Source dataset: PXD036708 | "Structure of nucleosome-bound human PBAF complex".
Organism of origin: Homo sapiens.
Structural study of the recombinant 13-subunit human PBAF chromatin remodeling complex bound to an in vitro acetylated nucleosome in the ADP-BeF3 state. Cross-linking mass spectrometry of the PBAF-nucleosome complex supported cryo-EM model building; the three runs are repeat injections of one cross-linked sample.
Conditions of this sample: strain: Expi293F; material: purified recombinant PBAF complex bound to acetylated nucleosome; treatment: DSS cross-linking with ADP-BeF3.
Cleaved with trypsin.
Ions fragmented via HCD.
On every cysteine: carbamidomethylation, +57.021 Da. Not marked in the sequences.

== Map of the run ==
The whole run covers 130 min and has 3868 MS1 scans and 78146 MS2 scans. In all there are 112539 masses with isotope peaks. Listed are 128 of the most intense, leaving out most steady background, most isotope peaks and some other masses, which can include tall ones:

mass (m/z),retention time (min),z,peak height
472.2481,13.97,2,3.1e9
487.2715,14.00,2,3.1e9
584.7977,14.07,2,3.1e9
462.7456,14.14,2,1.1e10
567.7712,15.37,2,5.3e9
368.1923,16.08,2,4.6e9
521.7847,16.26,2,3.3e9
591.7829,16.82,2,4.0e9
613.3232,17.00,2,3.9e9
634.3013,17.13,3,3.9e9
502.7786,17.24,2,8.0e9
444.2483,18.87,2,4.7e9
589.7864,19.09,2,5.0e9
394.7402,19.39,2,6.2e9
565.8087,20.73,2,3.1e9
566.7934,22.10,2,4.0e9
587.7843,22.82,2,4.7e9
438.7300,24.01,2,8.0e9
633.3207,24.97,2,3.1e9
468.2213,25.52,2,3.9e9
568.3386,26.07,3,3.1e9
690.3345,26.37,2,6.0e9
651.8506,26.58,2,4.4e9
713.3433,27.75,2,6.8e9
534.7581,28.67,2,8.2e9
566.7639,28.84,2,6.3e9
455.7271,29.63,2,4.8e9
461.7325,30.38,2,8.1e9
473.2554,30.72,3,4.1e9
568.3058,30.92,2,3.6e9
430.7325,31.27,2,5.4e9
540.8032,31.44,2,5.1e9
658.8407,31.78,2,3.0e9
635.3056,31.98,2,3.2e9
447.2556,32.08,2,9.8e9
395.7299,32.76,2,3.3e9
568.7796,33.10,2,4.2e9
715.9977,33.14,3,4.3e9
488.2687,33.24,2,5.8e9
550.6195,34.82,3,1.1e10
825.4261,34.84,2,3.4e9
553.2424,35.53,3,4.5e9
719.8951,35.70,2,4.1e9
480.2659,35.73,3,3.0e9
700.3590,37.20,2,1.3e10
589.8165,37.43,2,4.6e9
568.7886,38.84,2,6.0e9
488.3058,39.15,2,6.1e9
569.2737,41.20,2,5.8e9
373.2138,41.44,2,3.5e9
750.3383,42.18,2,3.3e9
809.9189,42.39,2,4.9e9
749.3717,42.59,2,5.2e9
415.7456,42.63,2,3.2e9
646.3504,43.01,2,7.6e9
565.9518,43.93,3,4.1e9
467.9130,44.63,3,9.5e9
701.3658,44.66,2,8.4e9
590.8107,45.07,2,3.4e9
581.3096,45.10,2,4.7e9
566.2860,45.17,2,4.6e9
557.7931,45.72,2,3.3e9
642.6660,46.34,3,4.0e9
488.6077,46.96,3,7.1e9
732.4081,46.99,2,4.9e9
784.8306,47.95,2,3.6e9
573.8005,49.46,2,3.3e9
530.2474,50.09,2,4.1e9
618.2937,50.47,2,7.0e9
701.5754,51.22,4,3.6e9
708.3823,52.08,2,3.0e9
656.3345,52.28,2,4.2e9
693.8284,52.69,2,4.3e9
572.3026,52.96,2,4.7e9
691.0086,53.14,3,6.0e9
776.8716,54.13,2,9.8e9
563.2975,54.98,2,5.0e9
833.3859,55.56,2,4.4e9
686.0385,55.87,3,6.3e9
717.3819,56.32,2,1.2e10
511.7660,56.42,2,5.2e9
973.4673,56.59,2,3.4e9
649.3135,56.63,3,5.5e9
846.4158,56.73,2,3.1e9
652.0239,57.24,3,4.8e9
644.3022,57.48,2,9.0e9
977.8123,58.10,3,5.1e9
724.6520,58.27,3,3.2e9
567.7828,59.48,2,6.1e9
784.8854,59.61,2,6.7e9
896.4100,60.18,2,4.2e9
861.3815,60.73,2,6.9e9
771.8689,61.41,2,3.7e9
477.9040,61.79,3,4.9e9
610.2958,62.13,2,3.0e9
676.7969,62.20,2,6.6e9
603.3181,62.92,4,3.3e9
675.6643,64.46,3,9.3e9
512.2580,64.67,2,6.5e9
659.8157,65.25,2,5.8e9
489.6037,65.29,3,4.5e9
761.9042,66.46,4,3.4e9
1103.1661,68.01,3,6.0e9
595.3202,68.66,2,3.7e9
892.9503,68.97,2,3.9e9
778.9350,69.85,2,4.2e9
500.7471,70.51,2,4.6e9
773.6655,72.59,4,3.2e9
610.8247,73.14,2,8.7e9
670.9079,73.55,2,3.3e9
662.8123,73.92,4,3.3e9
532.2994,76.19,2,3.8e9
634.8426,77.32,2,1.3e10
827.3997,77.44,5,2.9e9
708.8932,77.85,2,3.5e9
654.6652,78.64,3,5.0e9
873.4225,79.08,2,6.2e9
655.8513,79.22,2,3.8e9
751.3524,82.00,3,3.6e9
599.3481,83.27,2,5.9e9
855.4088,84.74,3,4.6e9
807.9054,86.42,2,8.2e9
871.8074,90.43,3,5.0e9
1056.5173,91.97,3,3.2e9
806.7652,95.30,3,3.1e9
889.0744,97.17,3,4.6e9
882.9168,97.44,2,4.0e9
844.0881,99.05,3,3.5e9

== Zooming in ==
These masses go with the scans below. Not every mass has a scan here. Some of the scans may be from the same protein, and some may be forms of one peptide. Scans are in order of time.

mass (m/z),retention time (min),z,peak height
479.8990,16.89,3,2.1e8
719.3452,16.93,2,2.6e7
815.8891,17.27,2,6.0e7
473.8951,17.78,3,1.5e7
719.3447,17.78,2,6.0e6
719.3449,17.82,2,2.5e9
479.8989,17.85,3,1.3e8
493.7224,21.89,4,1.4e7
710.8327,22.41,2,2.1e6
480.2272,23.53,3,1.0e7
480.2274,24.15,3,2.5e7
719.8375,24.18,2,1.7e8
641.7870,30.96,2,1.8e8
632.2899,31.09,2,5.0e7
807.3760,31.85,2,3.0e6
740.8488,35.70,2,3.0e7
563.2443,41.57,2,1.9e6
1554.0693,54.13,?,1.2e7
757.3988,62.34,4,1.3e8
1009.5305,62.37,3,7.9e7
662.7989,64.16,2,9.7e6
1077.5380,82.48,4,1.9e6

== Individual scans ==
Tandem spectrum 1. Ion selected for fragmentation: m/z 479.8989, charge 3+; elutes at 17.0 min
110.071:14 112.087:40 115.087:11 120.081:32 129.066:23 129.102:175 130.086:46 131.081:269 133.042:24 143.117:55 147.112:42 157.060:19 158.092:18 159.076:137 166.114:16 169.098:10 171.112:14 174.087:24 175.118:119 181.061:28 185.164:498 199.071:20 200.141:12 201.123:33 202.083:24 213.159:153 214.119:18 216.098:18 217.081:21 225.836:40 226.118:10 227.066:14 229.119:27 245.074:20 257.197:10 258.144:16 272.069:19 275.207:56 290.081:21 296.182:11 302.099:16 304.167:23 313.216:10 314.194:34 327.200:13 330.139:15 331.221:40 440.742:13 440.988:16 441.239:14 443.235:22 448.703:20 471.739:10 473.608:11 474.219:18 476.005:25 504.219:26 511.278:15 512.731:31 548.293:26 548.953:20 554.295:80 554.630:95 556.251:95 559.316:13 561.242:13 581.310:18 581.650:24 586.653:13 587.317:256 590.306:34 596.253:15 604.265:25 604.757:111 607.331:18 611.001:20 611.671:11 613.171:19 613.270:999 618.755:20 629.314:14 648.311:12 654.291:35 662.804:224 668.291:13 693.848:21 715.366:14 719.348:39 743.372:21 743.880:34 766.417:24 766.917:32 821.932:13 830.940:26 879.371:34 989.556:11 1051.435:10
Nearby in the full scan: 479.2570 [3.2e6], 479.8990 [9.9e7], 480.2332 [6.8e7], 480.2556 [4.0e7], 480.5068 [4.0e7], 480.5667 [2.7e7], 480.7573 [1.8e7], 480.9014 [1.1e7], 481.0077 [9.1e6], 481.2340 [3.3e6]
Interpretation: LVNSQCEFERR (99%)
From: Bromodomain-containing protein 7 (BRD7, Q9NPI1)
Annotation: y1 (175.118), y2 (331.221), y2^2 (166.114), y4 (607.331), y4^2 (304.167), y6^2 (448.703), y7^2 (512.731), y8^2 (556.251), y9^2 (613.270), y10^2 (662.804), b2 (213.159), b3 (327.200), y1-NH3 (158.092), y2-NH3 (314.194), y3-NH3 (443.235), y4-NH3 (590.306), y5-NH3 (719.348), y6-NH3 (879.371), y7-NH3^2 (504.219), y9-H2O^2 (604.265), y9-NH3^2 (604.757), y10-NH3^2 (654.291), a2 (185.164), precursor-NH3^3 (474.219), internal NS-CO (174.087), internal NS (202.083), internal VN (214.119), internal SQ (216.098), internal CE-H2O (272.069), internal CE (290.081), internal NSQ (330.139), immonium R-NH3 (112.087), immonium F (120.081), immonium C(cam) (133.042)

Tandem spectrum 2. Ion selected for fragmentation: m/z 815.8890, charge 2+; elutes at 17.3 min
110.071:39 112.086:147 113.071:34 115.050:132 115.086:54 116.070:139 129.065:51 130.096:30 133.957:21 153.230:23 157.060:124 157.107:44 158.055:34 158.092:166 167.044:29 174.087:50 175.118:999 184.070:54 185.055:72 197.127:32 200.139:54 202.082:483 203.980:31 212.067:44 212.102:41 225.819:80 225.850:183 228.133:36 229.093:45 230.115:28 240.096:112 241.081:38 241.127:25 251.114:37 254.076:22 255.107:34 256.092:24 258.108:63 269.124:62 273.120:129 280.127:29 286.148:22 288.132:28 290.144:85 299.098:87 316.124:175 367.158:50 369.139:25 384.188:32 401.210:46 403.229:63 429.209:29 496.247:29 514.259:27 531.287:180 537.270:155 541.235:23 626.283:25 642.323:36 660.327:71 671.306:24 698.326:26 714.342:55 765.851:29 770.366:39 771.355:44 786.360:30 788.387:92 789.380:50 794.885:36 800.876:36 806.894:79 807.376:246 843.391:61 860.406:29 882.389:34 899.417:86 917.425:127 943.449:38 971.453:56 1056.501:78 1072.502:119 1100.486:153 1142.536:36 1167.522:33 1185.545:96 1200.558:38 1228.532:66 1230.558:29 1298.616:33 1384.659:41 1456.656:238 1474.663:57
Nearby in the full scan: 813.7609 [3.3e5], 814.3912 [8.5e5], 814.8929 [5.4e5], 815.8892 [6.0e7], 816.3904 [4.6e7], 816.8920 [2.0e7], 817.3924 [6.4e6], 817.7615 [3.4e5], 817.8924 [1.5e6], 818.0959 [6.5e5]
Interpretation: SNNLEREQEQLDR (99%)
From: Bromodomain-containing protein 7 (BRD7, Q9NPI1)
Annotation: y1 (175.118), y2 (290.144), y3 (403.229), y4 (531.287), y5 (660.327), y6 (788.387), y7 (917.425), y8^2 (537.270), b2 (202.082), b3 (316.124), b4 (429.209), b6 (714.342), b7 (843.391), b8 (971.453), b9 (1100.486), b12 (1456.656), y1-H2O (157.107), y1-NH3 (158.092), y2-NH3 (273.120), y4-NH3 (514.259), y5-H2O (642.323), y6-H2O (770.366), y6-NH3 (771.355), y7-H2O (899.417), y8-NH3 (1056.501), y9-NH3 (1185.545), y10-NH3 (1298.616), b2-H2O (184.070), b2-NH3 (185.055), b3-NH3 (299.098), a2 (174.087), a3 (288.132), a4 (401.210), a8 (943.449), a9 (1072.502), precursor-NH3^2 (807.376), internal NL-CO (200.139), internal NL (228.133), internal NN (229.093), internal EQ-H2O (240.096), internal EQ (258.108), internal ER (286.148), immonium R-NH3 (112.086)

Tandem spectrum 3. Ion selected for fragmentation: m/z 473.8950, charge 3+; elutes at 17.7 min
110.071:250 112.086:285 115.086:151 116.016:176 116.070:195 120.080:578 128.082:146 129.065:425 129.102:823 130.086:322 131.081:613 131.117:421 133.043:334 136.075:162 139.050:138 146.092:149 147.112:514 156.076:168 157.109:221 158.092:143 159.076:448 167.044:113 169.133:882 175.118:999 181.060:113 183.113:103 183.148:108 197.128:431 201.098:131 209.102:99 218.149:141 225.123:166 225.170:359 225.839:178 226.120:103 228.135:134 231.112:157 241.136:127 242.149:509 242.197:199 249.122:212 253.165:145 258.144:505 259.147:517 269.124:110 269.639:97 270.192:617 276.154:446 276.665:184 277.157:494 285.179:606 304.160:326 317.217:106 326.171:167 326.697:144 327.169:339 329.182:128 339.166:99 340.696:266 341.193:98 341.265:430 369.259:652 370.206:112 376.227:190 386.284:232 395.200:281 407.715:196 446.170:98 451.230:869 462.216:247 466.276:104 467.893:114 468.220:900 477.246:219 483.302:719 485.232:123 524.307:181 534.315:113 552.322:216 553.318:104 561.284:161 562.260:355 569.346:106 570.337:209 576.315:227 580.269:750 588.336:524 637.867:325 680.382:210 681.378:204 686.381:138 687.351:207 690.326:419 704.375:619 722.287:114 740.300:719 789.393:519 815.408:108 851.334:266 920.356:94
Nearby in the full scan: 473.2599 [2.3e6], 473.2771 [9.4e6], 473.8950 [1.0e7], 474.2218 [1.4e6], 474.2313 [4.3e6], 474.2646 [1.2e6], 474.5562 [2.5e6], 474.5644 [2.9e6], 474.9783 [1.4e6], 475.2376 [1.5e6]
Interpretation: RLVNS[Dehydrated]QCEFER (90%)
From: Bromodomain-containing protein 7 (BRD7, Q9NPI1)
Annotation: y1 (175.118), y2 (304.160), y3 (451.230), y3^2 (226.120), y4 (580.269), y5 (740.300), b2 (270.192), b3 (369.259), b4 (483.302), b5 (552.322), b5^2 (276.665), b6 (680.382), b6^2 (340.696), b8^2 (485.232), y1-H2O (157.109), y1-NH3 (158.092), y4-H2O (562.260), y5-H2O (722.287), y6-NH3 (851.334), y7-NH3 (920.356), b2-NH3 (253.165), b4-NH3 (466.276), b5-H2O (534.315), a2 (242.197), a3 (341.265), precursor-H2O^3 (467.893), precursor-NH3^3 (468.220), immonium R-NH3 (112.086), immonium F (120.080), immonium C(cam) (133.043)

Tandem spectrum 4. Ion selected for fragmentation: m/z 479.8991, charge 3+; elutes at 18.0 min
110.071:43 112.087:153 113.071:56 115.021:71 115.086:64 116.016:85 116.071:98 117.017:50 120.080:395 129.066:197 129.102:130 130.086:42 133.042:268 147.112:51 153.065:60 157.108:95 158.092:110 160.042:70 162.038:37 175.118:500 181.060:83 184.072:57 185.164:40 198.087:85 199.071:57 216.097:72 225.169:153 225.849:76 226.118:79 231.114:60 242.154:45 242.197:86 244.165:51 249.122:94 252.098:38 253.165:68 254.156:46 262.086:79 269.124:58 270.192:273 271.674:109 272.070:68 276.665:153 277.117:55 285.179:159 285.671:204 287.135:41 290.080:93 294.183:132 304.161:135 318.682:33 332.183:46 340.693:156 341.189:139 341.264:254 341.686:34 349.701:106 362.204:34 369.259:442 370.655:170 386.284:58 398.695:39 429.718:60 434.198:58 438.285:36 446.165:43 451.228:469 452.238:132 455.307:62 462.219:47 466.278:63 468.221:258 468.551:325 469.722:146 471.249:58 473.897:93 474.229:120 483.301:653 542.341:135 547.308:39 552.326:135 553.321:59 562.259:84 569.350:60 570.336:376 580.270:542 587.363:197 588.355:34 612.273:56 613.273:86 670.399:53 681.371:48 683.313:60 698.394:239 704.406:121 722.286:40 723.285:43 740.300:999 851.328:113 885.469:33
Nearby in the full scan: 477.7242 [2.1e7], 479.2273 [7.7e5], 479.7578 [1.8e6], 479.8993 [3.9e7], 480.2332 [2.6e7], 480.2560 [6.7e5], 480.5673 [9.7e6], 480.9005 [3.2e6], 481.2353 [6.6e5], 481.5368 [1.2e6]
Against scan 3, this peptide measures about 18.01 Da heavier. The peaks in common include that scan's b3, b4, y1, y2, y3, y3^2, y4 and y5. Moved by the same mass, divided by the ion's charge: that scan's b5 to 570.336, b5^2 to 285.671, b6 to 698.394, b6^2 to 349.701.
Interpretation: RLVNSQCEFER (99%)
From: Bromodomain-containing protein 7 (BRD7, Q9NPI1)
Annotation: y1 (175.118), y2 (304.161), y3 (451.228), y3^2 (226.118), y4 (580.270), y5 (740.300), y5^2 (370.655), b2 (270.192), b3 (369.259), b4 (483.301), b4^2 (242.154), b5 (570.336), b5^2 (285.671), b6 (698.394), b6^2 (349.701), b7^2 (429.718), y1-H2O (157.108), y1-NH3 (158.092), y2-NH3 (287.135), y3-NH3 (434.198), y4-H2O (562.259), y5-H2O (722.286), y5-NH3 (723.285), y6-NH3 (851.328), b2-NH3 (253.165), b4-NH3 (466.278), b5-H2O (552.326), b5-H2O^2 (276.665), b6-NH3 (681.371), b6-H2O^2 (340.693), b6-NH3^2 (341.189), a2 (242.197), a3 (341.264), a4 (455.307), a5 (542.341), a6 (670.399), precursor-H2O^3 (473.897), precursor-NH3^3 (474.229), internal SQ-H2O (198.087), internal SQ (216.097), internal EF-CO (249.122), internal CE-CO (262.086), internal CE-H2O (272.070), internal EF (277.117), internal CE (290.080), immonium R-NH3 (112.087), immonium F (120.080), immonium C(cam) (133.042)

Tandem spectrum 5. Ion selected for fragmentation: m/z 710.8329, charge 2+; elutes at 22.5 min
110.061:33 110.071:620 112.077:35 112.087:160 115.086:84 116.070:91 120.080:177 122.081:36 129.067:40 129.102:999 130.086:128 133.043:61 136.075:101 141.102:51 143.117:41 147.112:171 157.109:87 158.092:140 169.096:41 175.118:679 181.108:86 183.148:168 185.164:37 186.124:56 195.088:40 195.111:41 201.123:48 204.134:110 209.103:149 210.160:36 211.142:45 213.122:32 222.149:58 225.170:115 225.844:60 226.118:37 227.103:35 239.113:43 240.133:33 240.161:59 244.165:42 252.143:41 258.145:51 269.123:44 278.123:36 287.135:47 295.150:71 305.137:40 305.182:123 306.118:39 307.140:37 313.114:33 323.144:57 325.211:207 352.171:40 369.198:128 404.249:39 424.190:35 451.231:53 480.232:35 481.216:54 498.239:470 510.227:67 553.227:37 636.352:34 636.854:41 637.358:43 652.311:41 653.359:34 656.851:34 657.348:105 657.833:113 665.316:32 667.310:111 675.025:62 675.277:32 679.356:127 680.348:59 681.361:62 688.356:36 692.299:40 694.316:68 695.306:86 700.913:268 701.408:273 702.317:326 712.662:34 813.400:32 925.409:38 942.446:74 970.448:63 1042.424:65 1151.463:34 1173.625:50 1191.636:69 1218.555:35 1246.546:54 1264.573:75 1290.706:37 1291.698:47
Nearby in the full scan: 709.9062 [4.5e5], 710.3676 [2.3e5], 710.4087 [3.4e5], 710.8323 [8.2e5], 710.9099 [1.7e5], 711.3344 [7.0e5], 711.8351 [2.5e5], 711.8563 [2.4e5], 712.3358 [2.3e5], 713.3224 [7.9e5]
Interpretation: RLVN[Ammonia-loss]SQCEFER (30%); RLVNSQ[Ammonia-loss]CEFER (10%)
The fragments leave the site open.
From: Bromodomain-containing protein 7 (BRD7, Q9NPI1), if the peptide is right
Annotation under the best match: y1 (175.118), y3 (451.231), y9 (1151.463), y10 (1264.573), b6 (681.361), b8 (970.448), b10 (1246.546), y1-H2O (157.109), y1-NH3 (158.092), y2-NH3 (287.135), a8 (942.446), a10 (1218.555), precursor-NH3^2 (702.317), immonium R-NH3 (112.087), immonium F (120.080), immonium C(cam) (133.043)

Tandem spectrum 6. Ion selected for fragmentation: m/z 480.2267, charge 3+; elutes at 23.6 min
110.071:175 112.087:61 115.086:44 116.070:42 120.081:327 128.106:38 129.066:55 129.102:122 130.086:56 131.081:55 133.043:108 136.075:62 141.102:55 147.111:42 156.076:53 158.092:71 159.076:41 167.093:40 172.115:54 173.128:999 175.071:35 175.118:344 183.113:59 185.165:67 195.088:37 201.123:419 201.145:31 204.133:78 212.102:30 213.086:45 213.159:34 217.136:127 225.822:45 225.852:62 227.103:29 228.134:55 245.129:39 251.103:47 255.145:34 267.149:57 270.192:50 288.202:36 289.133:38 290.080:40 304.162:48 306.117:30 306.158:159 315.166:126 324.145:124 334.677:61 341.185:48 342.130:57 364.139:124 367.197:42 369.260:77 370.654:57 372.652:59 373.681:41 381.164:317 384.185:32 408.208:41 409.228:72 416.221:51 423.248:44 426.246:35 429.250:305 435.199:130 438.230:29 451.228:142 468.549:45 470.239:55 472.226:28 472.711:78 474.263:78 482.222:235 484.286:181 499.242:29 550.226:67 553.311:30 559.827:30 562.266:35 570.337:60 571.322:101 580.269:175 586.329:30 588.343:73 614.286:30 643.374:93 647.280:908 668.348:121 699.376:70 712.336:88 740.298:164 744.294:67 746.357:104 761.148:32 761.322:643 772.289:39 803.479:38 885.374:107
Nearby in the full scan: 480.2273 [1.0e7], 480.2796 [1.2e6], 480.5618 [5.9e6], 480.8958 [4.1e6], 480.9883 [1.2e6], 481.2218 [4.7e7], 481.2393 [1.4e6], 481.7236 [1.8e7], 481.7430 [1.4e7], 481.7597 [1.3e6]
Compared with scan 4, the neutral mass is about 0.98 Da heavier. Shared peaks include scan 4's b2, b3, y1, y2, y3, y4, y5 and y5^2. Shifted by that mass: scan 4's b4 to 484.286, b5 to 571.322, b6 to 699.376.
Interpretation: RLVN[Deamidated]SQCEFER (99%)
From: Bromodomain-containing protein 7 (BRD7, Q9NPI1)
Annotation: y1 (175.118), y2 (304.162), y3 (451.228), y4 (580.269), y5 (740.298), y5^2 (370.654), b2 (270.192), b3 (369.260), b4 (484.286), b5 (571.322), b6 (699.376), y1-NH3 (158.092), y4-H2O (562.266), b5-H2O (553.311), b6-H2O^2 (341.185), immonium R-NH3 (112.087), immonium F (120.081), immonium C(cam) (133.043)

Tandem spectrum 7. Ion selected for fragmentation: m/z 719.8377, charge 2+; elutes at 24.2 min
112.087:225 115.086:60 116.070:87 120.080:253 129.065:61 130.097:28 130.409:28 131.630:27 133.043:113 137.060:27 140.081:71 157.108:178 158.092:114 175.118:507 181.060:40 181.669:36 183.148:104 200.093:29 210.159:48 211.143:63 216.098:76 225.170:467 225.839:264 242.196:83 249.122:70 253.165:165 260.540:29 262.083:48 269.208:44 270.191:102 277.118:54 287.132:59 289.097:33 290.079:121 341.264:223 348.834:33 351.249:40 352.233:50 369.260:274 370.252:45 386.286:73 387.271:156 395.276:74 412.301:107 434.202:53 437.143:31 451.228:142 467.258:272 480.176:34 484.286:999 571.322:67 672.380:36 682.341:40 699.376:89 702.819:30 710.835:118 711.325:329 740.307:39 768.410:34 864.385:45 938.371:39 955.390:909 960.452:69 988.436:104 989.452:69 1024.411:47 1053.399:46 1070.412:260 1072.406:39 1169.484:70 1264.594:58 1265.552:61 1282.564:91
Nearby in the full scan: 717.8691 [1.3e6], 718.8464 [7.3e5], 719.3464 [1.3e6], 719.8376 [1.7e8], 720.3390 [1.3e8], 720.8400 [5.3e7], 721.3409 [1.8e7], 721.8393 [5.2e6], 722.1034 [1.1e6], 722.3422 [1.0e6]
The same neutral mass as scan 6, in a different charge state. Shared peaks include scan 6's b2, b3, b4, b5, b6, y1, y3 and y5.
Interpretation: RLVN[Deamidated]SQCEFER (99%)
From: Bromodomain-containing protein 7 (BRD7, Q9NPI1)
Annotation: y1 (175.118), y3 (451.228), y5 (740.307), y7 (955.390), y8 (1070.412), y9 (1169.484), y10 (1282.564), b2 (270.191), b3 (369.260), b4 (484.286), b5 (571.322), b6 (699.376), y1-H2O (157.108), y1-NH3 (158.092), y2-NH3 (287.132), y3-NH3 (434.202), y7-NH3 (938.371), y8-NH3 (1053.399), y10-NH3 (1265.552), b2-NH3 (253.165), b3-H2O (351.249), b3-NH3 (352.233), b4-NH3 (467.258), a2 (242.196), a3 (341.264), precursor-H2O^2 (710.835), precursor-NH3^2 (711.325), internal SQ (216.098), internal EF-CO (249.122), internal CE-CO (262.083), internal EF (277.118), internal QC (289.097), internal CE (290.079), immonium R-NH3 (112.087), immonium F (120.080), immonium C(cam) (133.043)

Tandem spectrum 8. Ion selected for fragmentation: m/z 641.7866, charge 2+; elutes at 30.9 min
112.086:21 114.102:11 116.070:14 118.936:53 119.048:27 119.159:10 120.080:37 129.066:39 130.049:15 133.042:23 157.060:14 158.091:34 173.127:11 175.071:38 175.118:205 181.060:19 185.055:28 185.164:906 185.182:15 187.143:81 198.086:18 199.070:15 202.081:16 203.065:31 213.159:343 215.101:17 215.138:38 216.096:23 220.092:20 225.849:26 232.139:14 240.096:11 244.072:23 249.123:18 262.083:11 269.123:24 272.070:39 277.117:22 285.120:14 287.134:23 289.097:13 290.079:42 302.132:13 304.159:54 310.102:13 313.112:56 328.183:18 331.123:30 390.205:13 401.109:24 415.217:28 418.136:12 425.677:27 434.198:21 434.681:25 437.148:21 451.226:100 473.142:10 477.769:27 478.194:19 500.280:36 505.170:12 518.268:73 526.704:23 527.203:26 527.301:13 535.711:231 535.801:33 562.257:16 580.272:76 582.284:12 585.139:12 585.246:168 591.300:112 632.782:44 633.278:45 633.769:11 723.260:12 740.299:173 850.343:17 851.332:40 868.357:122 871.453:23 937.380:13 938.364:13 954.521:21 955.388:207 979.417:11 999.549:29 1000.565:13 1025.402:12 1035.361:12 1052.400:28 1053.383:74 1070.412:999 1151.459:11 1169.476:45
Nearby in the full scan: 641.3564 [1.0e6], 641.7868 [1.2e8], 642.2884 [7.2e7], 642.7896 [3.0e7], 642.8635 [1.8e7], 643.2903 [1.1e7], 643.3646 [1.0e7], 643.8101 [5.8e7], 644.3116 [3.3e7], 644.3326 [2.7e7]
Against scan 6, the neutral mass is about 156.10 Da lighter. Shared peaks include that scan's y1, y2, y3, y4 and y5. Shifted by that mass: that scan's b3 to 213.159 (b2 here), b4 to 328.183 (b3 here), b5 to 415.217 (b4 here).
Interpretation: LVN[Deamidated]SQCEFER (99%)
From: Bromodomain-containing protein 7 (BRD7, Q9NPI1)
Annotation: y1 (175.118), y2 (304.159), y3 (451.226), y4 (580.272), y5 (740.299), y6 (868.357), y6^2 (434.681), y7 (955.388), y7^2 (478.194), y8 (1070.412), y8^2 (535.711), y9 (1169.476), y9^2 (585.246), b2 (213.159), b3 (328.183), b4 (415.217), b8 (979.417), y1-NH3 (158.091), y2-NH3 (287.134), y3-NH3 (434.198), y4-H2O (562.257), y6-H2O (850.343), y6-NH3 (851.332), y6-H2O^2 (425.677), y7-H2O (937.380), y7-NH3 (938.364), y8-H2O (1052.400), y8-NH3 (1053.383), y8-H2O^2 (526.704), y8-NH3^2 (527.203), y9-H2O (1151.459), a2 (185.164), precursor-H2O^2 (632.782), precursor-NH3^2 (633.278), internal N[Deamidated]S-CO (175.071), internal N[Deamidated]S-H2O (185.055), internal SQ-H2O (198.086), internal N[Deamidated]S (203.065), internal VN[Deamidated] (215.101), internal SQ (216.096), internal EF-CO (249.123), internal CE-CO (262.083), internal CE-H2O (272.070), internal EF (277.117), internal QC (289.097), internal CE (290.079), internal VN[Deamidated]S (302.132), internal N[Deamidated]SQ-H2O (313.112), internal N[Deamidated]SQ (331.123), internal QCE (418.136), internal CEF (437.148), internal SQCE (505.170), immonium R-NH3 (112.086), immonium F (120.080), immonium C(cam) (133.042)

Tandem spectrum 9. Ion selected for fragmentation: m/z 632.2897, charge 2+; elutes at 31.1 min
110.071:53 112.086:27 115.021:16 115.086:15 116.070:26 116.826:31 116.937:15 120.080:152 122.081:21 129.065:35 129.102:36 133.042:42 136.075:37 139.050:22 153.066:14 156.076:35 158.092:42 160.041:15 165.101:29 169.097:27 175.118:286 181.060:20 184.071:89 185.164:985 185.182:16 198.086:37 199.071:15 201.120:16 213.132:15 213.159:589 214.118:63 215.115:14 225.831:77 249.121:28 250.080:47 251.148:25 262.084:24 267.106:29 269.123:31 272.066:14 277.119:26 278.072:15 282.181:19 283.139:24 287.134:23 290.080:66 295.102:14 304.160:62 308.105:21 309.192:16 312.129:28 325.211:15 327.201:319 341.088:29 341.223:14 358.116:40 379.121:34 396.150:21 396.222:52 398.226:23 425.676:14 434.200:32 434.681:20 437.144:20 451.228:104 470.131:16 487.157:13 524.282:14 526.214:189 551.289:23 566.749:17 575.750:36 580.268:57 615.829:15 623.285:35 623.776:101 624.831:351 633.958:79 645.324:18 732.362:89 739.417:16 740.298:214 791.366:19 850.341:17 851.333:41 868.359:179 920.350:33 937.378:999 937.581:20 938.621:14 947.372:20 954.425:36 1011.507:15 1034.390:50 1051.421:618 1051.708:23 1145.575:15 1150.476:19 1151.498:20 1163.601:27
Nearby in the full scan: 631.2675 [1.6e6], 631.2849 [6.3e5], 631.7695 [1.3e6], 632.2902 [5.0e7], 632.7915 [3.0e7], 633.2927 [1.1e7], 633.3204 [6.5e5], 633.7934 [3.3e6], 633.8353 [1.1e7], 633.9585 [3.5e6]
Relative to scan 3, the neutral mass is about 156.10 Da lighter. Shared peaks include that scan's y1, y2, y3, y4 and y5. Shifted by that mass: that scan's b3 to 213.159 (b2 here), b4 to 327.201 (b3 here), b5 to 396.222 (b4 here), b6 to 524.282 (b5 here).
Interpretation: LVNS[Dehydrated]QCEFER (90%)
From: Bromodomain-containing protein 7 (BRD7, Q9NPI1)
Annotation: y1 (175.118), y2 (304.160), y3 (451.228), y4 (580.268), y5 (740.298), y6 (868.359), y6^2 (434.681), y7 (937.378), y8 (1051.421), y8^2 (526.214), y9^2 (575.750), b2 (213.159), b3 (327.201), b4 (396.222), b5 (524.282), y1-NH3 (158.092), y2-NH3 (287.134), y3-NH3 (434.200), y6-H2O (850.341), y6-NH3 (851.333), y6-H2O^2 (425.676), y7-NH3 (920.350), y8-NH3 (1034.390), y9-H2O^2 (566.749), b3-H2O (309.192), a2 (185.164), precursor-H2O^2 (623.285), precursor-NH3^2 (623.776), internal NS[Dehydrated]-CO (156.076), internal NS[Dehydrated] (184.071), internal S[Dehydrated]Q (198.086), internal VN (214.118), internal EF-CO (249.121), internal CE-CO (262.084), internal EF (277.119), internal VNS[Dehydrated] (283.139), internal CE (290.080), internal NS[Dehydrated]Q (312.129), internal S[Dehydrated]QC (358.116), internal CEF (437.144), internal S[Dehydrated]QCE (487.157), immonium R-NH3 (112.086), immonium F (120.080), immonium C(cam) (133.042)

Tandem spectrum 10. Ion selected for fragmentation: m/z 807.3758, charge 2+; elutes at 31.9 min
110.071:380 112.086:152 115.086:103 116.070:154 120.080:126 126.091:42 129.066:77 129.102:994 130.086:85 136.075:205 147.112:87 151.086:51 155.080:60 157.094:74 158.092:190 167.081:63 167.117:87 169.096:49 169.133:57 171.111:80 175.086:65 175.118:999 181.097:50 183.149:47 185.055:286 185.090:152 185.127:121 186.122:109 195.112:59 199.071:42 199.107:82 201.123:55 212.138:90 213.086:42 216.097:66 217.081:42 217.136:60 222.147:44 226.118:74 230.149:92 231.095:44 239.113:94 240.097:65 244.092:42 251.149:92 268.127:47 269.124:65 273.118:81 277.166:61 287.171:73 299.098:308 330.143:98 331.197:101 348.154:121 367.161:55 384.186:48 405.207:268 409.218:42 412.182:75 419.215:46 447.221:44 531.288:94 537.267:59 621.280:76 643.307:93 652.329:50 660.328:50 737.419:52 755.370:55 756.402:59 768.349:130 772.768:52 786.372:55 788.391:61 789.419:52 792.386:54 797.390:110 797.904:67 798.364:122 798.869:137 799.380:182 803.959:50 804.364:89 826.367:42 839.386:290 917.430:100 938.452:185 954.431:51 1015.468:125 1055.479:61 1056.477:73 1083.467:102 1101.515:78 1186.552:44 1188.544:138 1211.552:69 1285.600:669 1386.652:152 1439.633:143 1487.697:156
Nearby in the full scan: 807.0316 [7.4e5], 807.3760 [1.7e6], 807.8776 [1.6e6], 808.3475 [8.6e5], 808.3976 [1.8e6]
Relative to scan 2, this peptide measures about 17.03 Da lighter. Shared peaks include scan 2's y1, y4, y5, y6, y7 and y8^2. Shifted by that mass: scan 2's b2 to 185.055, b3 to 299.098, b4 to 412.182, b7 to 826.367, b8 to 954.431.
Interpretation: SN[Ammonia-loss]NLEREQEQLDR (60%); SNN[Ammonia-loss]LEREQEQLDR (15%)
The fragments leave the site open.
From: Bromodomain-containing protein 7 (BRD7, Q9NPI1), if the peptide is right
Annotation under the best match: y1 (175.118), y4 (531.288), y5 (660.328), y6 (788.391), y7 (917.430), y8^2 (537.267), b2 (185.055), b3 (299.098), b4 (412.182), b7 (826.367), b8 (954.431), b9 (1083.467), b12 (1439.633), y1-NH3 (158.092), y2-NH3 (273.118), y5-NH3 (643.307), a4 (384.186), a9 (1055.479), precursor-H2O^2 (798.364), precursor-NH3^2 (798.869), immonium R-NH3 (112.086), a9+i (1056.477)

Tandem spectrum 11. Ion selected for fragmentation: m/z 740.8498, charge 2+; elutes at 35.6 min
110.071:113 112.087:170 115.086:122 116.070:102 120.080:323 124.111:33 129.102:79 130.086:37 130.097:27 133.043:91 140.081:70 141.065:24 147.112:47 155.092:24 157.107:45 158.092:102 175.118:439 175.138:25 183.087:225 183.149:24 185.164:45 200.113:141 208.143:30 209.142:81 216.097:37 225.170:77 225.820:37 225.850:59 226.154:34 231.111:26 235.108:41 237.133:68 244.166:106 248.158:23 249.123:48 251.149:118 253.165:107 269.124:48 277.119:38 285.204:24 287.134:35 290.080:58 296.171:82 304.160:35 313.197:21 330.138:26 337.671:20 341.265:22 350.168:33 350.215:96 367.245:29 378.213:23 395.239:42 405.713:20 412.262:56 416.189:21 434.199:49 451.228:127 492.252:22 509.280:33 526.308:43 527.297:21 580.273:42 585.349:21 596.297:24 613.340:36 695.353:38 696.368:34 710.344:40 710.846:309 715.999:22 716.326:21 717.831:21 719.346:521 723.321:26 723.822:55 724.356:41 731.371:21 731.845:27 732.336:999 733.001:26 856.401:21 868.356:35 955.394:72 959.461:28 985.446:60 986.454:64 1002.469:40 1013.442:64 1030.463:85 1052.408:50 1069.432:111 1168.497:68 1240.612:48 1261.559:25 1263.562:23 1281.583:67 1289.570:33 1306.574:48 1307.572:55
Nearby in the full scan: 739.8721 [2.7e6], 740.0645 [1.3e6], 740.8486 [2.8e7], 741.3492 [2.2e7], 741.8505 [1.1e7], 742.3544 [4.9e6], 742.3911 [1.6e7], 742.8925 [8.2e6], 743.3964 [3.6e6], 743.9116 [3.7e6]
Compared with scan 4, this peptide measures about 43.01 Da heavier. Shared peaks include scan 4's y1, y2, y3 and y4. Moved by the same mass: that scan's b2 to 313.197, b3 to 412.262, b4 to 526.308, b5 to 613.340.
Interpretation: [Carbamyl]-RLVNSQCEFER (90%)
From: Bromodomain-containing protein 7 (BRD7, Q9NPI1)
Annotation: y1 (175.118), y2 (304.160), y3 (451.228), y4 (580.273), y6 (868.356), y7 (955.394), y8 (1069.432), y9 (1168.497), y10 (1281.583), b1 (200.113), b2 (313.197), b3 (412.262), b4 (526.308), b5 (613.340), b8 (1030.463), b10 (1306.574), y1-H2O (157.107), y1-NH3 (158.092), y2-NH3 (287.134), y3-NH3 (434.199), y8-NH3 (1052.408), y10-H2O (1263.562), b2-NH3 (296.171), b3-NH3 (395.239), b4-NH3 (509.280), b8-NH3 (1013.442), a2 (285.204), a5 (585.349), a8 (1002.469), precursor-H2O^2 (731.845), precursor-NH3^2 (732.336), internal SQ (216.097), internal EF-CO (249.123), internal EF (277.119), internal CE (290.080), internal NSQ (330.138), immonium R-NH3 (112.087), immonium F (120.080), immonium C(cam) (133.043), b10+i (1307.572)

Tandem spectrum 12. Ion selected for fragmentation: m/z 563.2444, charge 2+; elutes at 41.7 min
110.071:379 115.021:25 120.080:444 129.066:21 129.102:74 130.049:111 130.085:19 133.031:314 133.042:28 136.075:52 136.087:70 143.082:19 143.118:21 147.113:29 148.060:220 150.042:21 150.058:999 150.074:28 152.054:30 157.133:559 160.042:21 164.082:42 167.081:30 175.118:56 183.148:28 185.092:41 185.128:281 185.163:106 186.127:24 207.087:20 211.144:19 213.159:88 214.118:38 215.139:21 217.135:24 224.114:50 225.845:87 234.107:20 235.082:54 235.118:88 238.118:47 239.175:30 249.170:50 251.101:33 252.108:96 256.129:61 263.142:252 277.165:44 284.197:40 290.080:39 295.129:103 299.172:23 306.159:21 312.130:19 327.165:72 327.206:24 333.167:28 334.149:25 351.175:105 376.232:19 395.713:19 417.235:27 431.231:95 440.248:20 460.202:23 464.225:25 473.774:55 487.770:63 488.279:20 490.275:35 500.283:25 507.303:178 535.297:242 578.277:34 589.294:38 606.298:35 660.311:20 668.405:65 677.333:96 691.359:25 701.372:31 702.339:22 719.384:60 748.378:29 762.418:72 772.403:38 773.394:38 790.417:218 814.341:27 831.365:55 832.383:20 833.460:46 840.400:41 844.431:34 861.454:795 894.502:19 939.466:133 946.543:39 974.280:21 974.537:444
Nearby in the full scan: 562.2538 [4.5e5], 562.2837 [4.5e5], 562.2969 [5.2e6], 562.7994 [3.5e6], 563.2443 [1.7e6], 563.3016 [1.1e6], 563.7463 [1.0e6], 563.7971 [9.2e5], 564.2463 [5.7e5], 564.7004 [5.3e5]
Interpretation: no confident match

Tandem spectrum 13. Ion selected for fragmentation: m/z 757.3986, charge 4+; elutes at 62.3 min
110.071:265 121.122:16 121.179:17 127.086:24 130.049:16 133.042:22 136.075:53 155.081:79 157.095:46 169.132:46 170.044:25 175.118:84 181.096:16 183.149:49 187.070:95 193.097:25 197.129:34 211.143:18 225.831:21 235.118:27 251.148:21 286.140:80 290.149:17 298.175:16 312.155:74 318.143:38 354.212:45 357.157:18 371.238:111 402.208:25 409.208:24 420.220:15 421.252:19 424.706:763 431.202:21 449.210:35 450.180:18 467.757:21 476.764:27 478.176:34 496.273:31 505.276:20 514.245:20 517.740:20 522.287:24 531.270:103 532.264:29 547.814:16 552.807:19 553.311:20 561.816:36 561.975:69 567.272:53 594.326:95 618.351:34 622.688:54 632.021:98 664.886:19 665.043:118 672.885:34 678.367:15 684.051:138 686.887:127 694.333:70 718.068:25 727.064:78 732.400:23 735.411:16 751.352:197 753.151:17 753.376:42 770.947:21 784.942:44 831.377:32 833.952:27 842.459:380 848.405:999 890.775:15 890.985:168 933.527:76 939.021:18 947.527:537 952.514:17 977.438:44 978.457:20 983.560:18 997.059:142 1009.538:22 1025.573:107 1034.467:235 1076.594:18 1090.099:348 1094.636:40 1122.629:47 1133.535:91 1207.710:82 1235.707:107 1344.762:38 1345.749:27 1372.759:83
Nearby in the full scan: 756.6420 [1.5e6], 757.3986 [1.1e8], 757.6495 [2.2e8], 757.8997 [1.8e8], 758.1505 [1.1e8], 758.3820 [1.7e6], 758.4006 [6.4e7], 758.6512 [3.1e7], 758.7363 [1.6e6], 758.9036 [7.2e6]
Interpretation: RKPD[Dehydrated]GTTTLGLLHPVDPIVGEPGYCPVR (25%); RKPDGTTT[Dehydrated]LGLLHPVDPIVGEPGYCPVR (20%); RKPDGT[Dehydrated]TTLGLLHPVDPIVGEPGYCPVR (20%); RKPDGTT[Dehydrated]TLGLLHPVDPIVGEPGYCPVR (20%)
The fragments leave the site open.
From: Bromodomain-containing protein 7 (BRD7, Q9NPI1)
Annotation under the best match: y1 (175.118), y3 (371.238), y4 (531.270), y5 (694.333), y6 (751.352), y7 (848.405), y7^2 (424.706), y8 (977.438), y9 (1034.467), y9^2 (517.740), y10 (1133.535), y10^2 (567.272), b8^2 (420.220), b9 (952.514), b9^2 (476.764), b10 (1009.538), b10^2 (505.276), b11 (1122.629), b11^2 (561.816), b12 (1235.707), b12^2 (618.351), b13 (1372.759), b13^2 (686.887), b14^2 (735.411), b15^2 (784.942), b16^2 (842.459), b16^3 (561.975), b17^2 (890.985), b17^3 (594.326), b18^2 (947.527), b18^3 (632.021), b19^2 (997.059), b19^3 (665.043), b20^2 (1025.573), b20^3 (684.051), b21^2 (1090.099), b21^3 (727.064), y3-NH3 (354.212), y4-NH3 (514.245), y7-NH3 (831.377), b9-H2O^2 (467.757), b11-H2O^2 (552.807), b13-NH3^2 (678.367), b16-NH3^2 (833.952), b18-NH3^2 (939.021), a12 (1207.710), a13 (1344.762), internal PG-CO (127.086), internal PG (155.081), internal VG (157.095), internal PV-CO (169.132), internal PI-CO (183.149), internal GE (187.070), internal PV (197.129), internal PI (211.143), internal HP (235.118), internal LH (251.148), internal VGE (286.140), internal PVD (312.155), internal PGY (318.143), internal CPV (357.157), internal PVDP (409.208), internal GLLH (421.252), internal HPVD (449.210), internal PGYC (478.176), internal PIVGE (496.273), internal PVDPI (522.287), immonium H (110.071), immonium C(cam) (133.042), immonium Y (136.075), b11-H2O^2+i (553.311)

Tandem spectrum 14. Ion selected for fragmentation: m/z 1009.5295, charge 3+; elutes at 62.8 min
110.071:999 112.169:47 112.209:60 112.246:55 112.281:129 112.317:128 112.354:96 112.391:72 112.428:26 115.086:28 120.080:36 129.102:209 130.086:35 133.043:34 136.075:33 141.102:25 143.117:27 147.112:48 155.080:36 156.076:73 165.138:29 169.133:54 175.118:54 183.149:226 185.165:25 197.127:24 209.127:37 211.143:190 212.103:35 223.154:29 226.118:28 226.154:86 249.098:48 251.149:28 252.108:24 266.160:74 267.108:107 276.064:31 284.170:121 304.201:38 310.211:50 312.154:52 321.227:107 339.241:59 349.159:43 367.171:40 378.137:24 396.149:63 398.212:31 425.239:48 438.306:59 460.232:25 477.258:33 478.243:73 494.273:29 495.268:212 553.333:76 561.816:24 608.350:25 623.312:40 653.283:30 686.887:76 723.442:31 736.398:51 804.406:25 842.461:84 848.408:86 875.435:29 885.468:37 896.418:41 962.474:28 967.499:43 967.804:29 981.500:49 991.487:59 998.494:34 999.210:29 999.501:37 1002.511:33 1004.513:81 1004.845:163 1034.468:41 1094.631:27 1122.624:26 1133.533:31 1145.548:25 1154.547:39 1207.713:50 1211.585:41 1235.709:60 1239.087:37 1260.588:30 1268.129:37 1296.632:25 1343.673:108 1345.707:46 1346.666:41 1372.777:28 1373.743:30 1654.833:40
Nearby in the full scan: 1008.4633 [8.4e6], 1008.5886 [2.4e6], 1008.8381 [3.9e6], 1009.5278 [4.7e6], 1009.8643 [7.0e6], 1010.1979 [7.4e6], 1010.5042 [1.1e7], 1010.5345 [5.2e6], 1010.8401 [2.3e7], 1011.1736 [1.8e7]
Interpretation: RKPD[Dehydrated]GTTTLGLLHPVDPIVGEPGYCPVR (10%); RKPDGTTT[Dehydrated]LGLLHPVDPIVGEPGYCPVR (10%); RKPDGTT[Dehydrated]TLGLLHPVDPIVGEPGYCPVR (10%); RKPDGT[Dehydrated]TTLGLLHPVDPIVGEPGYCPVR (10%)
The fragments leave the site open.
From: Bromodomain-containing protein 7 (BRD7, Q9NPI1), if the peptide is right
Annotation under the best match: y1 (175.118), y7 (848.408), y9 (1034.468), y10 (1133.533), y12 (1343.673), y15 (1654.833), b11 (1122.624), b11^2 (561.816), b12 (1235.709), b13 (1372.777), b13^2 (686.887), b16^2 (842.461), a11 (1094.631), a12 (1207.713), internal PIV (310.211), internal PVD (312.154), internal VDPI (425.239), immonium H (110.071), immonium C(cam) (133.043), immonium Y (136.075)

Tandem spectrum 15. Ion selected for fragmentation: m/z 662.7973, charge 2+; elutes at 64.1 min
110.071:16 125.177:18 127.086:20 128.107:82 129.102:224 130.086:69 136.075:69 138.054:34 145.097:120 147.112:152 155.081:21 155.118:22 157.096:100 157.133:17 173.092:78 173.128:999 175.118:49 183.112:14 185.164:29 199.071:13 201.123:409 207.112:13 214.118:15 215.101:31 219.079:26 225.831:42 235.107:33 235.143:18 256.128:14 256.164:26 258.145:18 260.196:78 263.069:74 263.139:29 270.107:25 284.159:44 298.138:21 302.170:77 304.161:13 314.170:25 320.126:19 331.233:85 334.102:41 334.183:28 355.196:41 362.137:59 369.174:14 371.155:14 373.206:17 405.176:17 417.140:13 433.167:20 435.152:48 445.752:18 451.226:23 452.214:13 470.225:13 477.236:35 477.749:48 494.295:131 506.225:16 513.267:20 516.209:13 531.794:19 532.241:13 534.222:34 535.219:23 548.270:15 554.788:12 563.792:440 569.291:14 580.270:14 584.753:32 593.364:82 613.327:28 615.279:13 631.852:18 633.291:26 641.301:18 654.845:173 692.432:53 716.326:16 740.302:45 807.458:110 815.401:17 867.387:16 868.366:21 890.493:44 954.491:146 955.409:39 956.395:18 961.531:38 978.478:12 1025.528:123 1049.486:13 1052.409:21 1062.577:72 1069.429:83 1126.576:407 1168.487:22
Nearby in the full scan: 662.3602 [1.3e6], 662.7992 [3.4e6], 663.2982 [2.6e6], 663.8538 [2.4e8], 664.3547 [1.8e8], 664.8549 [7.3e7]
Interpretation: [Carbamyl]-LVNSQCEFER (40%)
From: Bromodomain-containing protein 7 (BRD7, Q9NPI1), if the peptide is right
Annotation: y1 (175.118), y2 (304.161), y3 (451.226), y4 (580.270), y5 (740.302), y6 (868.366), y8 (1069.429), y8^2 (535.219), y9 (1168.487), y9^2 (584.753), b1 (157.096), b2 (256.164), y5-NH3^2 (362.137), y8-NH3 (1052.409), a1 (129.102)

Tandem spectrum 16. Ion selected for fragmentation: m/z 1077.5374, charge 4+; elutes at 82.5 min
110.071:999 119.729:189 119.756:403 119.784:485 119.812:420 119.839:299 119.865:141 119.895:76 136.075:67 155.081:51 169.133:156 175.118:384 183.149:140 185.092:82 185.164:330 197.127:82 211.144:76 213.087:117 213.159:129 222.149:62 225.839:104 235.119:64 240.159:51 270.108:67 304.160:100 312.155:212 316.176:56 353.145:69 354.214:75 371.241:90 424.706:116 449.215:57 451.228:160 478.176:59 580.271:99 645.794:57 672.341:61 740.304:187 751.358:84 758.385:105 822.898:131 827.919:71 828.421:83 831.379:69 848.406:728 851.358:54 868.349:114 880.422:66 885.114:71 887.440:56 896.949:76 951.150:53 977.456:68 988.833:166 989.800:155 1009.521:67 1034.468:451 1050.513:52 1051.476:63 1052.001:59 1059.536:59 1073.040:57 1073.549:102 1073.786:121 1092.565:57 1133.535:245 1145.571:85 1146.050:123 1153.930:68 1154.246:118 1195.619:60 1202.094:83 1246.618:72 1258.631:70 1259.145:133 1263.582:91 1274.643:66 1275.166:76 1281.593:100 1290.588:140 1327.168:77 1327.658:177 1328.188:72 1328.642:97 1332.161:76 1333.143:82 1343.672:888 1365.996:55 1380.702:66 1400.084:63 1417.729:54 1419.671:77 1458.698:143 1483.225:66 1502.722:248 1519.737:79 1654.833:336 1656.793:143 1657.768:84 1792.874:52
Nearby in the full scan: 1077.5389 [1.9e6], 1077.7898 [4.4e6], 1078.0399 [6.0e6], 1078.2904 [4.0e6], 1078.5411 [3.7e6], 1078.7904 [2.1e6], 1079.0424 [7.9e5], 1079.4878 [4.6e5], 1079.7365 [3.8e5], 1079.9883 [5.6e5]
Interpretation: LVNSQCEFERRKPDGTTTLGLLHPVDPIVGEPGYCPVR (99%)
From: Bromodomain-containing protein 7 (BRD7, Q9NPI1)
Annotation: y1 (175.118), y3 (371.241), y6 (751.358), y7 (848.406), y7^2 (424.706), y8 (977.456), y9 (1034.468), y10 (1133.535), y11 (1246.618), y12 (1343.672), y12^2 (672.341), y13 (1458.698), y15 (1654.833), y15^2 (827.919), y18^2 (1009.521), y22^2 (1195.619), y24^2 (1274.643), y25^2 (1332.161), y26^2 (1380.702), y35^3 (1327.658), b2 (213.159), b7 (831.379), b10 (1263.582), b11 (1419.671), b14^2 (880.422), b20^2 (1145.571), b21^2 (1202.094), b22^2 (1258.631), b23^2 (1327.168), b23^3 (885.114), b26^3 (988.833), b31^3 (1153.930), y3-NH3 (354.214), y16-H2O^2 (887.440), b18-NH3^2 (1052.001), a2 (185.164), precursor-H2O^4 (1073.040), internal PG (155.081), internal PV-CO (169.133), internal PI-CO (183.149), internal PD-CO (185.092), internal PV (197.127), internal PI (211.144), internal PD (213.087), internal HP (235.119), internal PDG (270.108), internal PVD (312.155), internal HPVD (449.215), internal PGYC (478.176), immonium H (110.071), immonium Y (136.075), y15^2+i (828.421)

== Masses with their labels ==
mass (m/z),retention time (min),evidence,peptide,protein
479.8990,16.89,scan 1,LVNSQCEFERR,BRD7
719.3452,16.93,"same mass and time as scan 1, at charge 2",LVNSQCEFERR,BRD7
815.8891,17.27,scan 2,SNNLEREQEQLDR,BRD7
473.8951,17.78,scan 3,RLVNS[Dehydrated]QCEFER,BRD7
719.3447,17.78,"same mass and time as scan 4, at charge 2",RLVNSQCEFER,BRD7
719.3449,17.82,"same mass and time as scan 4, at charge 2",RLVNSQCEFER,BRD7
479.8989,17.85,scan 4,RLVNSQCEFER,BRD7
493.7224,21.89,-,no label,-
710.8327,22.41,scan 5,RLVN[Ammonia-loss]SQCEFER (only a guess),"BRD7, if the peptide is right"
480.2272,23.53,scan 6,RLVN[Deamidated]SQCEFER,BRD7
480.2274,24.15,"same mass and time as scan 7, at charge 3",RLVN[Deamidated]SQCEFER,BRD7
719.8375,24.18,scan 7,RLVN[Deamidated]SQCEFER,BRD7
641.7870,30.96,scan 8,LVN[Deamidated]SQCEFER,BRD7
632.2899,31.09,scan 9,LVNS[Dehydrated]QCEFER,BRD7
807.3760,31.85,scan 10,SN[Ammonia-loss]NLEREQEQLDR (uncertain),"BRD7, if the peptide is right"
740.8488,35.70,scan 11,[Carbamyl]-RLVNSQCEFER,BRD7
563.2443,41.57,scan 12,no label,-
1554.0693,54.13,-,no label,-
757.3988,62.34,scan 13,RKPD[Dehydrated]GTTTLGLLHPVDPIVGEPGYCPVR (site uncertain),BRD7
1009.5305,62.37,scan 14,RKPD[Dehydrated]GTTTLGLLHPVDPIVGEPGYCPVR (only a guess),"BRD7, if the peptide is right"
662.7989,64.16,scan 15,[Carbamyl]-LVNSQCEFER (only a guess),"BRD7, if the peptide is right"
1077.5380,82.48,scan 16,LVNSQCEFERRKPDGTTTLGLLHPVDPIVGEPGYCPVR,BRD7

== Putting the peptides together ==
- Scans 1, 2, 3, 4, 6, 7, 8, 9, 11, 13 and 16: 6 peptides of Bromodomain-containing protein 7 (BRD7, Q9NPI1). These scans cover residues 308-320 and 332-370 of its 651 residues. Scans 5, 10, 14 and 15 may belong here too.